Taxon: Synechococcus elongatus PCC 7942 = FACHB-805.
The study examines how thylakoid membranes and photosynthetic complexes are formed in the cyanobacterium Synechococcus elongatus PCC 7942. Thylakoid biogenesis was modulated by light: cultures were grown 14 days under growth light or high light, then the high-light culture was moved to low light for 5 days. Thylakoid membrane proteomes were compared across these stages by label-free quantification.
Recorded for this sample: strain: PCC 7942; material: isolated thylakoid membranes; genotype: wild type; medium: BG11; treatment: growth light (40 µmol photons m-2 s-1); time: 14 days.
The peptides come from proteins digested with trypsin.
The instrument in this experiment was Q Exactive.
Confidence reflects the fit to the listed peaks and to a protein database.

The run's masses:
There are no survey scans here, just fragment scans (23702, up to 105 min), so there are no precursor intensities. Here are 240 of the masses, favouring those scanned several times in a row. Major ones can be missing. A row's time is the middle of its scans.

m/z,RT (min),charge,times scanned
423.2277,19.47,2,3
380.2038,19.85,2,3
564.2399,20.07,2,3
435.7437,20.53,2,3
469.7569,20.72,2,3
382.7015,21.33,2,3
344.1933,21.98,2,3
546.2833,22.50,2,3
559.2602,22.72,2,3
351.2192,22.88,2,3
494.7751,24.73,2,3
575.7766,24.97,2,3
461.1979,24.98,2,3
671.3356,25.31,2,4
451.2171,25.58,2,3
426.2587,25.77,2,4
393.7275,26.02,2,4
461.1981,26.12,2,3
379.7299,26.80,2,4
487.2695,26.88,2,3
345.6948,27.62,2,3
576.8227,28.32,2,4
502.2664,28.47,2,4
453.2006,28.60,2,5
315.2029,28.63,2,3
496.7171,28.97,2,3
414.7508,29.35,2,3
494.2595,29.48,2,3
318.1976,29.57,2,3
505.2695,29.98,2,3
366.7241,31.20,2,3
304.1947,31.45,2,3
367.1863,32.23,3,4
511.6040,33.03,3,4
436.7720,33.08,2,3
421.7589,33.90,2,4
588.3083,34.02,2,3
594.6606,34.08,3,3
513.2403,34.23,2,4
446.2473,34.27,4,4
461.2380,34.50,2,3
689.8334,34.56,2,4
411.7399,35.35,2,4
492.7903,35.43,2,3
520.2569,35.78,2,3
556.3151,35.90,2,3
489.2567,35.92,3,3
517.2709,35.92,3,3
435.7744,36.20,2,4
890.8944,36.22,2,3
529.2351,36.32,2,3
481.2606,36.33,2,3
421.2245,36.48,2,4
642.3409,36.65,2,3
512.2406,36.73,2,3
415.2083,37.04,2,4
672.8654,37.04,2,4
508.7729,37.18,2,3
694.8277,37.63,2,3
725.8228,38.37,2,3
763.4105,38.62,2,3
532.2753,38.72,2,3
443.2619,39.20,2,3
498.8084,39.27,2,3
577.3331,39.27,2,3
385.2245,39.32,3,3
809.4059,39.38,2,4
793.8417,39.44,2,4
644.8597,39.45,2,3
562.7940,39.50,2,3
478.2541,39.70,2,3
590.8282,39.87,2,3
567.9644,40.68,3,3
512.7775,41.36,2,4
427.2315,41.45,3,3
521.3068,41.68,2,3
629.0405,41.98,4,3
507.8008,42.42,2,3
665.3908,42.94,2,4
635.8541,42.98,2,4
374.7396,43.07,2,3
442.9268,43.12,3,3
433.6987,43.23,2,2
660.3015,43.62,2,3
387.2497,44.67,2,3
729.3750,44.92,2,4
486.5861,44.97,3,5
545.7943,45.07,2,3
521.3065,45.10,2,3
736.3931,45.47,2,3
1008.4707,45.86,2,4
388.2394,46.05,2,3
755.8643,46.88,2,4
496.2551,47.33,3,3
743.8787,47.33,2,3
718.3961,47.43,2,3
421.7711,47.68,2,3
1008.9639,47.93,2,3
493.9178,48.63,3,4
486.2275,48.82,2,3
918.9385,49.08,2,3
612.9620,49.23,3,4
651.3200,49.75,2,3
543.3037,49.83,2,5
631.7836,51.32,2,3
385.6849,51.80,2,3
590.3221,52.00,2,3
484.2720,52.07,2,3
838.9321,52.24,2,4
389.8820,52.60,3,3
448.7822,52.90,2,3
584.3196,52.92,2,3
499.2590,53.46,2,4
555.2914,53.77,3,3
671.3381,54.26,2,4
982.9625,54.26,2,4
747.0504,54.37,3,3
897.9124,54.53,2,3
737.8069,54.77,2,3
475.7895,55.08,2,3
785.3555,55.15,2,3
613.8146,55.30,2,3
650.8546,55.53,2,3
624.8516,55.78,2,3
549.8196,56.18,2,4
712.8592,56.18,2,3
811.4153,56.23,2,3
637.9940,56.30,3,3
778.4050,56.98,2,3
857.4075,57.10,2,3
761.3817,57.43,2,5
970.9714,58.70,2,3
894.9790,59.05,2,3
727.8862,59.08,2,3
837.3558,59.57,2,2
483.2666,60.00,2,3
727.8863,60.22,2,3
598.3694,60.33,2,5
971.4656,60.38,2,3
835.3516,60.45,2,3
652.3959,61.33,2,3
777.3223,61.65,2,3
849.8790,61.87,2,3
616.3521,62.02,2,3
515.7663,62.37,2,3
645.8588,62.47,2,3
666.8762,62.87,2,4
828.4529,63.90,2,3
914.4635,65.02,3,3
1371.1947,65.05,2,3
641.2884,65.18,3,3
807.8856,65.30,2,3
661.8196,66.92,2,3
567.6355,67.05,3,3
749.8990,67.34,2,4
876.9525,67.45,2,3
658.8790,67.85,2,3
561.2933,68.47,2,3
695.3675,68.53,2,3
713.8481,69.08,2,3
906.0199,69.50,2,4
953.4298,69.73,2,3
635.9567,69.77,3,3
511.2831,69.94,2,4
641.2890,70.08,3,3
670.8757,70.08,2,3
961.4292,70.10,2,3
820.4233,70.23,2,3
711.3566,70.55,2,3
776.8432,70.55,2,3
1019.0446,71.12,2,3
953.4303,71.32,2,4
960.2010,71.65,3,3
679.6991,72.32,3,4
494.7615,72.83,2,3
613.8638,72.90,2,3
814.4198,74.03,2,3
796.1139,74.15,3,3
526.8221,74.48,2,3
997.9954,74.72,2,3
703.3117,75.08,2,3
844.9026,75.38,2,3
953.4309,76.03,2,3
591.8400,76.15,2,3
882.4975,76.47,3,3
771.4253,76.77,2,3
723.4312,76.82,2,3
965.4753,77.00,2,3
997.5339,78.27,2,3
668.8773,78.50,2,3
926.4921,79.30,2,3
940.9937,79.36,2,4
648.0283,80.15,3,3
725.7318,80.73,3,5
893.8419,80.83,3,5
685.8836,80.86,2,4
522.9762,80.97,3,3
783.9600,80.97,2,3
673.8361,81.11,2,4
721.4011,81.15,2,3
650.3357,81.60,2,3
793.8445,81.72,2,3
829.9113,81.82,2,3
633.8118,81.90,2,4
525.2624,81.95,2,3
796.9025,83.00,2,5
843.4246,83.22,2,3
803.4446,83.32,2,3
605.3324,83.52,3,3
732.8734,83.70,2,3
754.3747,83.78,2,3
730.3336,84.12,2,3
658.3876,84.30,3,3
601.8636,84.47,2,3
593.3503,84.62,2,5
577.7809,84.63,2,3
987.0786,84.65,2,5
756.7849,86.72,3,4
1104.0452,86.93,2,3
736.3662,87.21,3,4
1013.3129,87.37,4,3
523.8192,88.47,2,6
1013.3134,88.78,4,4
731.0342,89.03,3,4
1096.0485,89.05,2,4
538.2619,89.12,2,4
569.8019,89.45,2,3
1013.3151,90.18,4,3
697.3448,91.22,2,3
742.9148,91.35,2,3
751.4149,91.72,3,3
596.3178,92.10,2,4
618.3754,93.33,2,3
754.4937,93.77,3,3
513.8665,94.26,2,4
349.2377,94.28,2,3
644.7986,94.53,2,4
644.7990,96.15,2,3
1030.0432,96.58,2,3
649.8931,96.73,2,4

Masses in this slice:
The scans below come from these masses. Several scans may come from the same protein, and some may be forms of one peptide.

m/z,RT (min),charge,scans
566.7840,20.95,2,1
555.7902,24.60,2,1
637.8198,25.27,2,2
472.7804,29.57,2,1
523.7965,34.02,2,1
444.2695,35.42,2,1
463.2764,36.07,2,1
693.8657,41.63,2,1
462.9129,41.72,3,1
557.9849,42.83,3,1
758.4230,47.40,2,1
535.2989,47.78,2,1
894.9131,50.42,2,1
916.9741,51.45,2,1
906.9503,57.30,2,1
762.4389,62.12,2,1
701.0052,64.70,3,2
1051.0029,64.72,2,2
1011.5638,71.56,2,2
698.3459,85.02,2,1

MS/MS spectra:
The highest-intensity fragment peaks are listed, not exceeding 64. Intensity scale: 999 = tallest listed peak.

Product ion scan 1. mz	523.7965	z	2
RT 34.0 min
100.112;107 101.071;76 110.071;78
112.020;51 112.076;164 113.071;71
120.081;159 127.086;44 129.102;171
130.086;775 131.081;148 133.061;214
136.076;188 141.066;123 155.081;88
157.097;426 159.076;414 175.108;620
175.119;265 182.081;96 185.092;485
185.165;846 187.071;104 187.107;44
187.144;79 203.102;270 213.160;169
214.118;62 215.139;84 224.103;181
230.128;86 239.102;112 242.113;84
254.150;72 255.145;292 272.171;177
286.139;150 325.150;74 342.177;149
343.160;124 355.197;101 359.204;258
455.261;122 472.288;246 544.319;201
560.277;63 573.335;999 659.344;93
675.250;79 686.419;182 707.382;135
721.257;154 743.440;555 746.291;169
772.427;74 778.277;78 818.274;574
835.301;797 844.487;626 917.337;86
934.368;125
Putative peptide: TTTGITLSPR
Reliability: 0.99
From: Outer membrane protein (Synpcc7942_0620, Q31QL7)
Assigned peaks: 131.08 int(TG-28), 141.07 int(TG-18), 159.08 int(TG), 175.11 a2, 175.12 y1, 185.09 b2-18, 187.14 int(IT-28), 203.10 b2, 215.14 int(IT), 255.15 y2-17, 272.17 y2, 286.14 b3-18, 342.18 y3-17, 343.16 b4-18, 359.20 y3, 455.26 y4-17, 472.29 y4, 573.34 y5, 686.42 y6, 743.44 y7, 844.49 y8

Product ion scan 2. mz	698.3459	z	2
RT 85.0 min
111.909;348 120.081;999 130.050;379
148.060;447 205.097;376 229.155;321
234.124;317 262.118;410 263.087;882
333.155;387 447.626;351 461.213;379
Putative peptide: NFAQILGFEIDE
Reliability: 0.85
Not ruled out: other, probability 0.15
From: DUF1817 domain-containing protein (Synpcc7942_1106, Q31P83)
Assigned peaks: 120.08 imm(F), 130.05 y1-18, 148.06 y1, 205.10 int(GF), 234.12 a2, 262.12 b2, 263.09 y2, 333.16 b3, 461.21 b4

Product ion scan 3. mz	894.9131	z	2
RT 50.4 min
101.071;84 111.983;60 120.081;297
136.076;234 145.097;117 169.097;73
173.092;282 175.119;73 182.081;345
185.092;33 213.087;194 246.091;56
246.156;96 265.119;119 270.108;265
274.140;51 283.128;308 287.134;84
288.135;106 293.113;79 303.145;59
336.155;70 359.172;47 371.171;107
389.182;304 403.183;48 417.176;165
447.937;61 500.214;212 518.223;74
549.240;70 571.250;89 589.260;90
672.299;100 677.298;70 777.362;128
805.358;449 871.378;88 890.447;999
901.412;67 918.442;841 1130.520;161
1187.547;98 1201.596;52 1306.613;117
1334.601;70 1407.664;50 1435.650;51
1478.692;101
Putative peptide: YRDNQQIPDGFTATY
Reliability: 0.99
From: Outer membrane protein (Synpcc7942_0620, Q31QL7)
Assigned peaks: 101.07 imm(Q), 120.08 imm(F), 136.08 imm(Y), 145.10 int(TA-28), 173.09 int(TA), 182.08 y1, 185.09 int(PD-28), 213.09 int(PD), 265.12 y2-18, 270.11 int(PDG), 274.14 int(TAT), 283.13 y2, 303.15 b2-17, 336.16 y3-18, 417.18 int(PDGF), 518.22 int(PDGFT), 549.24 b4, 589.26 int(PDGFTA), 677.30 b5, 777.36 a6, 805.36 b6, 871.38 y8, 890.45 a7, 901.41 b7-17, 918.44 b7, 1130.52 b9, 1187.55 b10, 1306.61 a11, 1334.60 b11, 1407.66 a12, 1435.65 b12

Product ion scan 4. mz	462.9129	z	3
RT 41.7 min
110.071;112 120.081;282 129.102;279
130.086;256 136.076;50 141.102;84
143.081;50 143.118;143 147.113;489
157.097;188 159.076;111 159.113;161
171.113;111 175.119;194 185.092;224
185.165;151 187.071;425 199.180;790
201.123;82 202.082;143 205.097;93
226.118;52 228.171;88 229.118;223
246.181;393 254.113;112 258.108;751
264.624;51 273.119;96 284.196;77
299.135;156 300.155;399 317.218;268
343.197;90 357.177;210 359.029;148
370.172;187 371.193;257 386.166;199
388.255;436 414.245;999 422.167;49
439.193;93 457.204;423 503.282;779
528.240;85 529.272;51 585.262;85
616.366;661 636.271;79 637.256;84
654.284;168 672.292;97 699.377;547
Putative peptide: SPSNAAGSVIDAAVK
Reliability: 0.99
From: Outer membrane protein (Synpcc7942_0620, Q31QL7)
Assigned peaks: 129.10 y1-18, 130.09 y1-17, 147.11 y1, 157.10 a2, 159.11 y3^2+, 185.09 b2, 228.17 y2-18, 246.18 y2, 254.11 b3-18, 258.11 int(DAA), 273.12 int(SNA), 299.14 int(PSN), 300.16 int(IDA), 317.22 y3, 357.18 int(DAAV), 370.17 int(PSNA), 371.19 int(IDAA), 386.17 b4, 388.26 y4, 439.19 b5-18, 457.20 b5, 503.28 y5, 528.24 b6, 585.26 b7, 616.37 y6, 654.28 b8-18, 672.29 b8
Another precursor seems to contribute: LIGIDPAAR/2 at m/z 463.28, with 175.12 y1, 284.20 b3, 414.25 y4, 529.27 y5, 699.38 y7

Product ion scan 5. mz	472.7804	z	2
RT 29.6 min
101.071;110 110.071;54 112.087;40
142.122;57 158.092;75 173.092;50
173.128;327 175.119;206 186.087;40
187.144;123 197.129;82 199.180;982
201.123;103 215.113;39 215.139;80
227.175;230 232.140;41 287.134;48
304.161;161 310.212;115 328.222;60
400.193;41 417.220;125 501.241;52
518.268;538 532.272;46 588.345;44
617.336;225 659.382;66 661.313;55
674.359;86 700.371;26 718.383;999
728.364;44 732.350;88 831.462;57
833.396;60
Putative peptide: LITVTGQGR
Reliability: 0.99
From: Outer membrane protein (Synpcc7942_0620, Q31QL7)
Assigned peaks: 101.07 imm(Q), 112.09 imm(R-17), 158.09 y1-17, 173.13 int(TV-28), 175.12 y1, 186.09 int(GQ), 199.18 a2, 201.12 int(TV), 215.11 y2-17, 227.18 b2, 232.14 y2, 287.13 int(TGQ), 310.21 b3-18, 328.22 b3, 400.19 y4-17, 417.22 y4, 501.24 y5-17, 518.27 y5, 617.34 y6, 700.37 y7-18, 718.38 y7, 831.46 y8
Another precursor seems to contribute: LTAELDER/2 at m/z 473.75, with 215.14 b2, 304.16 y2, 532.27 y4, 661.31 y5, 732.35 y6, 833.40 y7

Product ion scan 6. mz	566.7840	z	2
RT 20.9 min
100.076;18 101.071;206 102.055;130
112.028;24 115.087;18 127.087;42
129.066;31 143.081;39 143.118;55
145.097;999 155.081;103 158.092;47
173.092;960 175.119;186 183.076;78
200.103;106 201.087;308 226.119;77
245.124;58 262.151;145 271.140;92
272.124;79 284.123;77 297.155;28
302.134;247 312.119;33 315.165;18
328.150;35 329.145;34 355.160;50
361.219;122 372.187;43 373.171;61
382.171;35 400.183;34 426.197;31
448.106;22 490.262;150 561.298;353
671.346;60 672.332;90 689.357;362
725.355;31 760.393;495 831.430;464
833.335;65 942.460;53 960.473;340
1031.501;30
Putative peptide: TAEAAQAEVSR
Reliability: 0.99
From: Outer membrane protein (Synpcc7942_0620, Q31QL7)
Assigned peaks: 101.07 imm(Q), 102.06 imm(E), 115.09 int(AA-28), 143.08 int(AA), 145.10 a2, 155.08 b2-18, 158.09 y1-17, 173.09 b2, 175.12 y1, 183.08 int(AE-18), 200.10 int(AQ), 201.09 int(AE), 245.12 y2-17, 262.15 y2, 271.14 int(AAQ), 272.12 int(AEA), 284.12 b3-18, 302.13 b3, 329.15 int(QAE), 355.16 b4-18, 361.22 y3, 372.19 y7-17^2+, 373.17 b4, 400.18 int(EAAQ), 426.20 b5-18, 490.26 y4, 561.30 y5, 671.35 y6-18, 672.33 y6-17, 689.36 y6, 760.39 y7, 831.43 y8, 942.46 y9-18, 960.47 y9, 1031.50 y10

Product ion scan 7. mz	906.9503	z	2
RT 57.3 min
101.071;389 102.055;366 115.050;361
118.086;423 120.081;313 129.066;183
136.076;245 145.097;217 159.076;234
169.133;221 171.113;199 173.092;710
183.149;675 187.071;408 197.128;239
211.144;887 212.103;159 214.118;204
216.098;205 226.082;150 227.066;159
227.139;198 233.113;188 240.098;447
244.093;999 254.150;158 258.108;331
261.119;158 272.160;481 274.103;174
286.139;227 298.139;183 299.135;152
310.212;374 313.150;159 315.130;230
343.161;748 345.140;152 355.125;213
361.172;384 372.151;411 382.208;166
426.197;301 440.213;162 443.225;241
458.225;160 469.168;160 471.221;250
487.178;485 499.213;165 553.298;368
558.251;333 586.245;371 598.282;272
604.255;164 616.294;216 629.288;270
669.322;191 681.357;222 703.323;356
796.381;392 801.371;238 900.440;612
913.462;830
Putative peptide: TAVADSAANVPIVGGEQDV
Reliability: 0.99
From: Outer membrane protein (Synpcc7942_0620, Q31QL7)
Assigned peaks: 101.07 imm(Q), 102.06 imm(E), 118.09 y1, 145.10 a2, 173.09 b2, 214.12 int(VGG), 226.08 int(GGE-18), 233.11 y2, 244.09 int(GGE), 254.15 b3-18, 272.16 b3, 274.10 int(ADS), 286.14 int(VAD), 310.21 int(VPI), 315.13 int(GEQ), 343.16 y3-18, 345.14 int(ADSA), 361.17 y3, 372.15 int(GGEQ), 382.21 int(ANVP), 440.21 b5-18, 458.23 b5, 553.30 int(PIVGGE), 586.25 y6-18, 598.28 b7-18, 604.26 y6, 616.29 b7, 669.32 b8-18, 703.32 y7, 801.37 b9, 900.44 b10, 913.46 y9

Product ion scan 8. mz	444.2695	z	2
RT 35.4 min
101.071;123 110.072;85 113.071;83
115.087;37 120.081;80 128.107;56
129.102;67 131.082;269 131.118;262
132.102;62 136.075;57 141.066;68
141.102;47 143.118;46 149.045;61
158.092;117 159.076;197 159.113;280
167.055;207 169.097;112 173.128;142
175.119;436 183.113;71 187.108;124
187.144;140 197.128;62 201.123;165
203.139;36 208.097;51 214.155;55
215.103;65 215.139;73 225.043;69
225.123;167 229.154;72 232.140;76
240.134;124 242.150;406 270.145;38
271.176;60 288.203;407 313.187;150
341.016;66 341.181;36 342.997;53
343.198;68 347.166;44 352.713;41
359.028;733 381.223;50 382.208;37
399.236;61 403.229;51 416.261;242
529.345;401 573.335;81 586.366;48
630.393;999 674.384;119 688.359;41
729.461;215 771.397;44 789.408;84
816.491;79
Putative peptide: ASVTLQIR
Reliability: 0.99
From: Outer membrane protein (Synpcc7942_0620, Q31QL7)
Assigned peaks: 101.07 imm(Q), 131.08 a2, 141.07 b2-18, 158.09 y1-17, 159.08 b2, 159.11 int(SV-28), 169.10 int(SV-18), 173.13 int(VT-28), 175.12 y1, 183.11 int(VT-18), 187.11 int(SV), 187.14 int(TL-28), 197.13 int(TL-18), 201.12 int(VT), 214.16 int(LQ-28), 215.14 int(TL), 240.13 b3-18, 242.15 int(LQ), 271.18 y2-17, 288.20 y2, 341.18 b4-18, 343.20 int(TLQ), 399.24 y3-17, 416.26 y3, 529.35 y4, 630.39 y5, 729.46 y6, 816.49 y7

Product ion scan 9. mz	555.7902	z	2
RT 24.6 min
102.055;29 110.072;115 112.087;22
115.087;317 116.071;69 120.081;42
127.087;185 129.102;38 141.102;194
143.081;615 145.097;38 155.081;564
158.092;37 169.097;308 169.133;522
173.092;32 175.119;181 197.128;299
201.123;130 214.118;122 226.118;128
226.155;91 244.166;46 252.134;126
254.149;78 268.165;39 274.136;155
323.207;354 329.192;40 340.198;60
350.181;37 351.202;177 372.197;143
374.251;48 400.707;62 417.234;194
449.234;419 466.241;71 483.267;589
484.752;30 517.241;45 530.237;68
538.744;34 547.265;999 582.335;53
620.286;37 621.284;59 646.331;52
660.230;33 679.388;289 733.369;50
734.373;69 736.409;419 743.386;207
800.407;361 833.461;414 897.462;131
Putative peptide: AAAPGPVPQM(+15.99)R
Reliability: 0.99
From: Outer membrane protein (Synpcc7942_0620, Q31QL7)
Assigned peaks: 112.09 imm(R-17), 115.09 a2, 143.08 b2, 158.09 y1-17, 175.12 y1, 214.12 b3, 226.12 int(APG), 252.13 int(PGP), 254.15 int(GPV), 340.20 y6-64^2+, 350.18 b5-18, 351.20 int(PGPV), 372.20 y6^2+, 400.71 y7^2+, 417.23 y8-64^2+, 449.23 y8^2+, 483.27 y4-64, 484.75 y9^2+, 530.24 y4-17, 547.27 y4, 582.34 y5-64, 646.33 y5, 679.39 y6-64, 736.41 y7-64, 743.39 y6, 800.41 y7, 833.46 y8-64, 897.46 y8

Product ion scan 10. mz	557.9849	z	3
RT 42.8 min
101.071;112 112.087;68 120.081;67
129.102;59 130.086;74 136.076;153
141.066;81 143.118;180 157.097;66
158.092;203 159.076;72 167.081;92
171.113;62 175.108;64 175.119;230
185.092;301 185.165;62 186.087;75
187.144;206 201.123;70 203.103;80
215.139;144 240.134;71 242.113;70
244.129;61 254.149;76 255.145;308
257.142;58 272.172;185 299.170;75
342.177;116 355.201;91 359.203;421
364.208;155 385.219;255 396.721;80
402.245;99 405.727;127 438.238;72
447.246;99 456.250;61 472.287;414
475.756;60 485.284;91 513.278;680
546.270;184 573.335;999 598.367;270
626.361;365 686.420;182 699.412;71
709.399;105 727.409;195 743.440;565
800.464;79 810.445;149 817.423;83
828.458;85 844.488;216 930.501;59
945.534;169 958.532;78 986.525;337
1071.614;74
Relative to scan 1, the neutral mass is about 625.35 Da heavier. The peaks in common include that scan's y1, y2, y3, y4, y5, y6, y7 and y8. Shifted by that mass: scan 1's b2 to 828.46 (b7 here).
Putative peptide: RVEQLTTTGITLSPR
Reliability: 0.99
From: Outer membrane protein (Synpcc7942_0620, Q31QL7)
Assigned peaks: 101.07 imm(Q), 112.09 imm(R-17), 120.08 b2-17^2+, 141.07 int(TG-18), 143.12 int(GI-28), 157.10 int(SP-28), 158.09 y1-17, 159.08 int(TG), 167.08 int(SP-18), 171.11 int(GI), 175.11 int(TT-28), 175.12 y1, 185.09 int(SP), 187.14 int(LT-28), 201.12 int(LS), 203.10 int(TT), 215.14 int(LT), 255.15 y2-17, 257.14 b4^2+, 272.17 y2, 342.18 y3-17, 355.20 b6-18^2+, 359.20 y3, 364.21 b6^2+, 385.22 b3, 405.73 b7-18^2+, 456.25 b8-18^2+, 472.29 y4, 485.28 a4, 513.28 b4, 573.34 y5, 598.37 a5, 626.36 b5, 686.42 y6, 699.41 a6, 709.40 b6-18, 727.41 b6, 743.44 y7, 800.46 a7, 810.45 b7-18, 828.46 b7, 844.49 y8, 945.53 y9, 958.53 a9, 986.53 b9

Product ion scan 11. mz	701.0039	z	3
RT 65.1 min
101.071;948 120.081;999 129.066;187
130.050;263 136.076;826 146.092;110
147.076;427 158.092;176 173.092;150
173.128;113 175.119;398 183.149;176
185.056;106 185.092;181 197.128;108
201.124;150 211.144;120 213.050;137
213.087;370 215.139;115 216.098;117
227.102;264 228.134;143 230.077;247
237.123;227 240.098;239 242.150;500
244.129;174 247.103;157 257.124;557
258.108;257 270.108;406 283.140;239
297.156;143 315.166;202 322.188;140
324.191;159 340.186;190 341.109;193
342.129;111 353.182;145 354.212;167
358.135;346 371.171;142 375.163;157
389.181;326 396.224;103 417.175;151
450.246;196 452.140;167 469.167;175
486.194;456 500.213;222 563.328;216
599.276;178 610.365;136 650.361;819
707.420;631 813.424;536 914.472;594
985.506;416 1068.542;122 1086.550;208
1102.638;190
Putative peptide: DNQQIPDGFTATYSLQFR
Reliability: 0.99
From: Outer membrane protein (Synpcc7942_0620, Q31QL7)
Assigned peaks: 101.07 imm(Q), 120.08 imm(F), 136.08 imm(Y), 158.09 y1-17, 173.09 int(TA), 173.13 int(SL-28), 175.12 y1, 183.15 int(IP-28), 185.09 int(PD-28), 201.12 int(SL), 211.14 int(IP), 213.05 b2-17, 213.09 int(PD), 230.08 b2, 242.15 int(QI), 257.12 int(QQ), 270.11 int(PDG), 322.19 y2, 341.11 b3-17, 358.14 b3, 417.18 int(PDGF), 450.25 y3, 469.17 b4-17, 486.19 b4, 563.33 y4, 599.28 b5, 650.36 y5, 813.42 y6, 914.47 y7, 985.51 y8, 1068.54 y9-18, 1086.55 y9

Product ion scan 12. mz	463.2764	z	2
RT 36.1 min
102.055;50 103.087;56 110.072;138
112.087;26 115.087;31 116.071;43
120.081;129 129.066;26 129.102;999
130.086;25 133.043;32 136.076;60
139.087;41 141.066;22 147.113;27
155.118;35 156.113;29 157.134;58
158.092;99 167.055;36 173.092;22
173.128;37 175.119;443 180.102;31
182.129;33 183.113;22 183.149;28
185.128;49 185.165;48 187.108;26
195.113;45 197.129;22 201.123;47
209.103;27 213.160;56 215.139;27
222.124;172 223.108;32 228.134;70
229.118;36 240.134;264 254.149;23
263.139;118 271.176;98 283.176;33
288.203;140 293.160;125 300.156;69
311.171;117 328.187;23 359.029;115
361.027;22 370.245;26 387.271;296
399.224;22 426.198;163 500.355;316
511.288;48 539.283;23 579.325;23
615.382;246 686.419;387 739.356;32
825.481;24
Putative peptide: (-17.03)-QKADIVLR
Reliability: 0.99
From: Outer membrane protein (Synpcc7942_0620, Q31QL7)
Assigned peaks: 112.09 imm(R-17), 158.09 y1-17, 175.12 y1, 185.17 int(IV-28), 201.12 int(DI-28), 213.16 int(IV), 222.12 b2-18, 223.11 b2-17, 229.12 int(DI), 240.13 b2, 271.18 y2-17, 283.18 a3, 288.20 y2, 293.16 b3-18, 300.16 int(ADI), 311.17 b3, 328.19 int(DIV), 370.25 y3-17, 387.27 y3, 399.22 int(ADIV), 426.20 b4, 500.36 y4, 511.29 a5, 539.28 b5, 615.38 y5, 686.42 y6

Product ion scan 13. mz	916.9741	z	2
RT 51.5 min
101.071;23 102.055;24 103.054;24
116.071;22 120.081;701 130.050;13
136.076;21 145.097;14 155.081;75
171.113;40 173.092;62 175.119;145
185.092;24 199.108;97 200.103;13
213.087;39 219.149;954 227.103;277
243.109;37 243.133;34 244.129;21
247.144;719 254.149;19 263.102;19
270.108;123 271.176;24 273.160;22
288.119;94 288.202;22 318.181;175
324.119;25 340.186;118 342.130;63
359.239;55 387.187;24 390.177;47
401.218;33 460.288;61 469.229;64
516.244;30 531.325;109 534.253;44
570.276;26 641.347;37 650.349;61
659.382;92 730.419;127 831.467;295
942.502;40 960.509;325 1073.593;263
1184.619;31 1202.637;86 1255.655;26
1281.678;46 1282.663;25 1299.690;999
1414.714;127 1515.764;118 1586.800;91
Putative peptide: FVATDPELETAQATALR
Reliability: 0.99
From: Outer membrane protein (Synpcc7942_0620, Q31QL7)
Assigned peaks: 101.07 imm(Q), 102.06 imm(E), 120.08 imm(F), 145.10 int(AT-28), 155.08 int(AT-18), 171.11 int(VA), 173.09 int(AT), 175.12 y1, 185.09 int(DP-28), 199.11 int(PE-28), 200.10 int(AQ), 213.09 int(DP), 219.15 a2, 227.10 int(PE), 243.13 int(EL), 244.13 int(ATA), 247.14 b2, 270.11 int(ATD-18), 271.18 y2-17, 288.12 int(ATD), 288.20 y2, 318.18 b3, 324.12 int(DPE-18), 340.19 int(PEL), 342.13 int(DPE), 359.24 y3, 387.19 int(VATD), 401.22 b4-18, 460.29 y4, 469.23 int(PELE), 516.24 b5-18, 531.33 y5, 534.25 b5, 570.28 int(PELET), 641.35 y12-18^2+, 650.35 y12^2+, 659.38 y6, 730.42 y7, 831.47 y8, 942.50 y9-18, 960.51 y9, 1073.59 y10, 1184.62 y11-18, 1202.64 y11, 1281.68 y12-18, 1282.66 y12-17, 1299.69 y12, 1414.71 y13, 1515.76 y14, 1586.80 y15

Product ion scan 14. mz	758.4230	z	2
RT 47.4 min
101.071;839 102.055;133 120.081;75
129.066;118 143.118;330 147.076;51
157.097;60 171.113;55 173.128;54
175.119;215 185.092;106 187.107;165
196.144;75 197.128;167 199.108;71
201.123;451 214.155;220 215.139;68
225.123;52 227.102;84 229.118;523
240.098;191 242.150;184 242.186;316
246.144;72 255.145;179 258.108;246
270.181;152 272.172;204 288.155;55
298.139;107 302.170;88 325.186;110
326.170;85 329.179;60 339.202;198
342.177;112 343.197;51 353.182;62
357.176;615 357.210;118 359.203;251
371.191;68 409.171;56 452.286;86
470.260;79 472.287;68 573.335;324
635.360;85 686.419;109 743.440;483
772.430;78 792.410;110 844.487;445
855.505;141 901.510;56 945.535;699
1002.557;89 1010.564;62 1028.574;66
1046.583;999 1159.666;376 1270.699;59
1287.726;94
Against scan 10, this peptide measures about 156.10 Da lighter. The peaks in common include scan 10's y2, y3, y4, y5, y6, y7, y8 and y9. Moved by the same mass: scan 10's b3 to 229.12 (b2 here), b4 to 357.18 (b3 here), b5 to 470.26 (b4 here).
Putative peptide: VEQLTTTGITLSPR
Reliability: 0.99
From: Outer membrane protein (Synpcc7942_0620, Q31QL7)
Assigned peaks: 101.07 imm(Q), 102.06 imm(E), 143.12 int(GI-28), 157.10 int(SP-28), 171.11 int(GI), 175.12 y1, 185.09 int(SP), 197.13 int(LT-18), 201.12 a2, 214.16 int(QL-28), 215.14 int(LT), 229.12 b2, 240.10 int(EQ-18), 242.15 int(QL), 255.15 y2-17, 258.11 int(EQ), 272.17 y2, 302.17 int(TLS), 325.19 int(QLT-18), 329.18 a3, 342.18 y3-17, 343.20 int(QLT), 353.18 int(EQL-18), 357.18 b3, 359.20 y3, 371.19 int(EQL), 470.26 b4, 472.29 y4, 573.34 y5, 635.36 y12-18^2+, 686.42 y6, 743.44 y7, 844.49 y8, 945.54 y9, 1028.57 y10-18, 1046.58 y10, 1159.67 y11, 1270.70 y12-17, 1287.73 y12

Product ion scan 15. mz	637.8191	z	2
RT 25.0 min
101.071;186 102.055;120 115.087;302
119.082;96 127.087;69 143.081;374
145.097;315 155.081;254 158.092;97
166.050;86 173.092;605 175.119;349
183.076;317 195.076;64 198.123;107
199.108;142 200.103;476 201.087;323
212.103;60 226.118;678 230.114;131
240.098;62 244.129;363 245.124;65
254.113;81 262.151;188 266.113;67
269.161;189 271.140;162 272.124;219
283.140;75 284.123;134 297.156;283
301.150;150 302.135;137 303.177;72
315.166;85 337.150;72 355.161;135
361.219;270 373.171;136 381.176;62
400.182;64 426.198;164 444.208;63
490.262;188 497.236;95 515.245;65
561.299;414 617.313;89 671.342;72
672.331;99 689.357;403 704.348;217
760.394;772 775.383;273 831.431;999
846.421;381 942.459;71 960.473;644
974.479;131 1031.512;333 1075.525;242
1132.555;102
Against scan 6, the neutral mass is about 142.07 Da heavier. Shared peaks include scan 6's y3, y4, y5, y6, y7, y8, y9 and y10. Moved by the same mass: that scan's b2 to 315.17 (b4 here), b3 to 444.21 (b5 here), b4 to 515.25 (b6 here).
Putative peptide: AATAEAAQAEVSR
Reliability: 0.99
From: Outer membrane protein (Synpcc7942_0620, Q31QL7)
Assigned peaks: 101.07 imm(Q), 102.06 imm(E), 115.09 a2, 143.08 b2, 145.10 int(AT-28), 155.08 int(AT-18), 158.09 y1-17, 173.09 int(AT), 175.12 y1, 183.08 int(AE-18), 200.10 int(AQ), 201.09 int(AE), 226.12 b3-18, 244.13 b3, 245.12 y2-17, 254.11 int(AEA-18), 262.15 y2, 271.14 int(AAQ), 272.12 int(AEA), 284.12 int(TAE-18), 297.16 b4-18, 302.14 int(TAE), 315.17 b4, 361.22 y3, 373.17 int(ATAE), 400.18 int(EAAQ), 426.20 b5-18, 444.21 b5, 490.26 y4, 497.24 b6-18, 515.25 b6, 561.30 y5, 671.34 y6-18, 672.33 y6-17, 689.36 y6, 760.39 y7, 831.43 y8, 942.46 y9-18, 960.47 y9, 1031.51 y10, 1132.56 y11

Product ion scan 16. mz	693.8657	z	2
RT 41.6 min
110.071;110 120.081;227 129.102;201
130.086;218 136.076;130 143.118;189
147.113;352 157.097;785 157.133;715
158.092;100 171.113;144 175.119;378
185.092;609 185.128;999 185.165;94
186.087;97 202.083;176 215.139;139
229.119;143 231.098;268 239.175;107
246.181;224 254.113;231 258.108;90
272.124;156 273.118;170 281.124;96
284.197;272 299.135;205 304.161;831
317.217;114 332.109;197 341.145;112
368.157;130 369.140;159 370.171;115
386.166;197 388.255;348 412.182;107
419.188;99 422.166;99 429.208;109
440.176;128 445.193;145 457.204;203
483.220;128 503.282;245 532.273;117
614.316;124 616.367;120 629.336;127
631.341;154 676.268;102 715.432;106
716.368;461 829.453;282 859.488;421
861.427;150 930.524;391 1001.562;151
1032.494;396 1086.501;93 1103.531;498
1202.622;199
Same neutral mass as scan 4, at another charge and at about the same time. Recurring here: that scan's b4, b5, y1, y2, y3, y4, y5 and y6.
Putative peptide: SPSNAAGSVIDAAVK
Reliability: 0.99
From: Outer membrane protein (Synpcc7942_0620, Q31QL7)
Assigned peaks: 129.10 y1-18, 130.09 y1-17, 147.11 y1, 157.10 a2, 185.09 b2, 246.18 y2, 254.11 b3-18, 258.11 int(DAA), 272.12 b3, 273.12 int(SNA), 281.12 int(PSN-18), 299.14 int(PSN), 317.22 y3, 368.16 b4-18, 369.14 b4-17, 370.17 int(PSNA), 386.17 b4, 388.26 y4, 429.21 a5, 440.18 b5-17, 457.20 b5, 503.28 y5, 616.37 y6, 715.43 y7, 859.49 y9, 930.52 y10, 1001.56 y11

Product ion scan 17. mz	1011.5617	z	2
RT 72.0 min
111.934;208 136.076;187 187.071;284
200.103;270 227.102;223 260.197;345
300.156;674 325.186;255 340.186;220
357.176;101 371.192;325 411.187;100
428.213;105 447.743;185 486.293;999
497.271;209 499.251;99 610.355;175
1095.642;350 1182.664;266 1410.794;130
Putative peptide: DAIAQLDLSPVQTALPELK
Reliability: 0.99
From: DUF1817 domain-containing protein (Synpcc7942_1106, Q31P83)
Assigned peaks: 187.07 b2, 200.10 int(AQ), 227.10 int(PE), 260.20 y2, 300.16 b3, 325.19 int(PVQ), 340.19 int(LPE), 357.18 int(QLD), 371.19 b4, 428.21 int(AQLD), 486.29 y4, 497.27 int(PVQTA), 499.25 b5, 610.36 int(PVQTAL), 1095.64 y10, 1182.66 y11, 1410.79 y13

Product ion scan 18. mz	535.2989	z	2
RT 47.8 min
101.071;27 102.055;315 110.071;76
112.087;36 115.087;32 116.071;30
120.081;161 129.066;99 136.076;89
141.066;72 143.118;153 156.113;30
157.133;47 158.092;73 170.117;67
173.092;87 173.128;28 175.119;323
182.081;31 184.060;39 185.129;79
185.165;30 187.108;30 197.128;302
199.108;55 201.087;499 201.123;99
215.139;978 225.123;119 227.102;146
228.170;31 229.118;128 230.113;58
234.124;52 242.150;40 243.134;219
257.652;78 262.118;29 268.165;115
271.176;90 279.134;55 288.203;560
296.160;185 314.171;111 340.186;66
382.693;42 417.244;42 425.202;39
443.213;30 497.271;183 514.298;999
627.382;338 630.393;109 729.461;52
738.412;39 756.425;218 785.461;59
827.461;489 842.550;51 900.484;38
Putative peptide: ELAEIPEIR
Reliability: 0.99
From: DUF1817 domain-containing protein (Synpcc7942_1106, Q31P83)
Assigned peaks: 102.06 a1, 112.09 imm(R-17), 157.13 int(LA-28), 158.09 y1-17, 173.09 int(AE-28), 175.12 y1, 185.13 int(LA), 199.11 int(PE-28), 201.09 int(AE), 215.14 a2, 225.12 b2-18, 227.10 int(PE), 243.13 b2, 257.65 y4^2+, 271.18 y2-17, 288.20 y2, 296.16 b3-18, 314.17 b3, 340.19 int(EIP), 417.24 y3, 425.20 b4-18, 443.21 b4, 497.27 y4-17, 514.30 y4, 627.38 y5, 738.41 y6-18, 756.43 y6, 827.46 y7

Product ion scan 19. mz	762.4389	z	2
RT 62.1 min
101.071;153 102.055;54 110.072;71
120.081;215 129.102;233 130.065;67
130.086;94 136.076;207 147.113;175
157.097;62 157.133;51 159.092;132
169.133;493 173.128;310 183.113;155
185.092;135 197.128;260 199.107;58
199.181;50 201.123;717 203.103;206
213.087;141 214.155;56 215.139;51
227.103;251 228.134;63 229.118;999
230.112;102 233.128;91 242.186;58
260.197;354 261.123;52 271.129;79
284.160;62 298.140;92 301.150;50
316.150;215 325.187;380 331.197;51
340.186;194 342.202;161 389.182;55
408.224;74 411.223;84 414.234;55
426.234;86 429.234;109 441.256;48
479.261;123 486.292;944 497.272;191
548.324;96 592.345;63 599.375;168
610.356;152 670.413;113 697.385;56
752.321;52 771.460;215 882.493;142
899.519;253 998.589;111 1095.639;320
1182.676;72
Against scan 17, the neutral mass is about 498.25 Da lighter. Shared peaks include that scan's y2, y4, y10 and y11.
Putative peptide: LDLSPVQTALPELK
Reliability: 0.99
From: DUF1817 domain-containing protein (Synpcc7942_1106, Q31P83)
Assigned peaks: 101.07 imm(Q), 102.06 imm(E), 129.10 y1-18, 130.09 y1-17, 147.11 y1, 157.10 int(SP-28), 169.13 int(PV-28), 185.09 int(SP), 197.13 int(PV), 199.11 int(PE-28), 201.12 a2, 227.10 int(PE), 228.13 int(VQ), 229.12 b2, 230.11 int(QT), 242.19 y2-18, 260.20 y2, 284.16 int(SPV), 298.14 int(DLS-18), 301.15 int(QTA), 316.15 int(DLS), 325.19 int(PVQ), 340.19 int(LPE), 342.20 b3, 411.22 b4-18, 414.23 int(QTAL), 426.23 int(PVQT), 429.23 b4, 441.26 y8-18^2+, 486.29 y4, 497.27 int(PVQTA), 548.32 y10^2+, 599.38 y5, 610.36 int(PVQTAL), 670.41 y6, 697.39 y13-17^2+, 771.46 y7, 882.49 y8-17, 899.52 y8, 998.59 y9, 1095.64 y10, 1182.68 y11

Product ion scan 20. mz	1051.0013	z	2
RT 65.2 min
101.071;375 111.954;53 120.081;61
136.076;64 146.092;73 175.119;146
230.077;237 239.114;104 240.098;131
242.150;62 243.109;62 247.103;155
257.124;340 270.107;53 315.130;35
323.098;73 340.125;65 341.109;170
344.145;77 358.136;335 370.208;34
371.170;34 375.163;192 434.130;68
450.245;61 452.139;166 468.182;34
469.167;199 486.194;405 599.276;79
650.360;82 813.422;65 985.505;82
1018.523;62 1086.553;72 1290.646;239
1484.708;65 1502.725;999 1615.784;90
Same neutral mass as scan 11, in a different charge state and at about the same time. Recurring here: that scan's b4, b5, y1, y3, y5, y6, y8 and y9.
Putative peptide: DNQQIPDGFTATYSLQFR
Reliability: 0.99
From: Outer membrane protein (Synpcc7942_0620, Q31QL7)
Assigned peaks: 101.07 imm(Q), 120.08 imm(F), 136.08 imm(Y), 175.12 y1, 230.08 b2, 242.15 int(QI), 243.11 int(NQ), 257.12 int(QQ), 270.11 int(PDG), 340.13 b3-18, 341.11 b3-17, 358.14 b3, 370.21 int(QQI), 371.17 int(NQQ), 450.25 y3, 468.18 b4-18, 469.17 b4-17, 486.19 b4, 599.28 b5, 650.36 y5, 813.42 y6, 985.51 y8, 1086.55 y9, 1290.65 y11, 1484.71 y13-18, 1502.73 y13

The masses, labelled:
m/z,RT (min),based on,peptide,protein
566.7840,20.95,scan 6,TAEAAQAEVSR,Outer membrane protein (Q31QL7)
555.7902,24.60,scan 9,AAAPGPVPQM(+15.99)R,Outer membrane protein (Q31QL7)
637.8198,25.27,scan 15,AATAEAAQAEVSR,Outer membrane protein (Q31QL7)
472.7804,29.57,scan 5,LITVTGQGR,Outer membrane protein (Q31QL7)
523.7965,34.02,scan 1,TTTGITLSPR,Outer membrane protein (Q31QL7)
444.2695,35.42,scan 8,ASVTLQIR,Outer membrane protein (Q31QL7)
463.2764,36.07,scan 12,(-17.03)-QKADIVLR,Outer membrane protein (Q31QL7)
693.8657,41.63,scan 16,SPSNAAGSVIDAAVK,Outer membrane protein (Q31QL7)
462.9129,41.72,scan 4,SPSNAAGSVIDAAVK,Outer membrane protein (Q31QL7)
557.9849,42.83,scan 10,RVEQLTTTGITLSPR,Outer membrane protein (Q31QL7)
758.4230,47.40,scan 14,VEQLTTTGITLSPR,Outer membrane protein (Q31QL7)
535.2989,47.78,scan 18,ELAEIPEIR,DUF1817 domain-containing protein (Q31P83)
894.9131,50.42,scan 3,YRDNQQIPDGFTATY,Outer membrane protein (Q31QL7)
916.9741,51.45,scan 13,FVATDPELETAQATALR,Outer membrane protein (Q31QL7)
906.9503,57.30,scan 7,TAVADSAANVPIVGGEQDV,Outer membrane protein (Q31QL7)
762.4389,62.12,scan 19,LDLSPVQTALPELK,DUF1817 domain-containing protein (Q31P83)
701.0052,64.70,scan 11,DNQQIPDGFTATYSLQFR,Outer membrane protein (Q31QL7)
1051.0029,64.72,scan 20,DNQQIPDGFTATYSLQFR,Outer membrane protein (Q31QL7)
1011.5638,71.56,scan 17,DAIAQLDLSPVQTALPELK,DUF1817 domain-containing protein (Q31P83)
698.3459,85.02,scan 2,NFAQILGFEIDE,DUF1817 domain-containing protein (Q31P83)

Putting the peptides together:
- Scans 1, 3, 4, 5, 6, 7, 8, 9, 10, 11, 12, 13, 14, 15, 16 and 20: 14 peptides of Outer membrane protein (Synpcc7942_0620, Q31QL7). These scans cover residues 34-42, 60-72, 85-99, 102-136, 147-163, 171-178, 195-224 and 226-233 of its 234 residues.
- Scans 2, 17, 18 and 19: 4 peptides of DUF1817 domain-containing protein (Synpcc7942_1106, Q31P83). These scans cover residues 10-28, 54-62 and 139-150 of its 156 residues.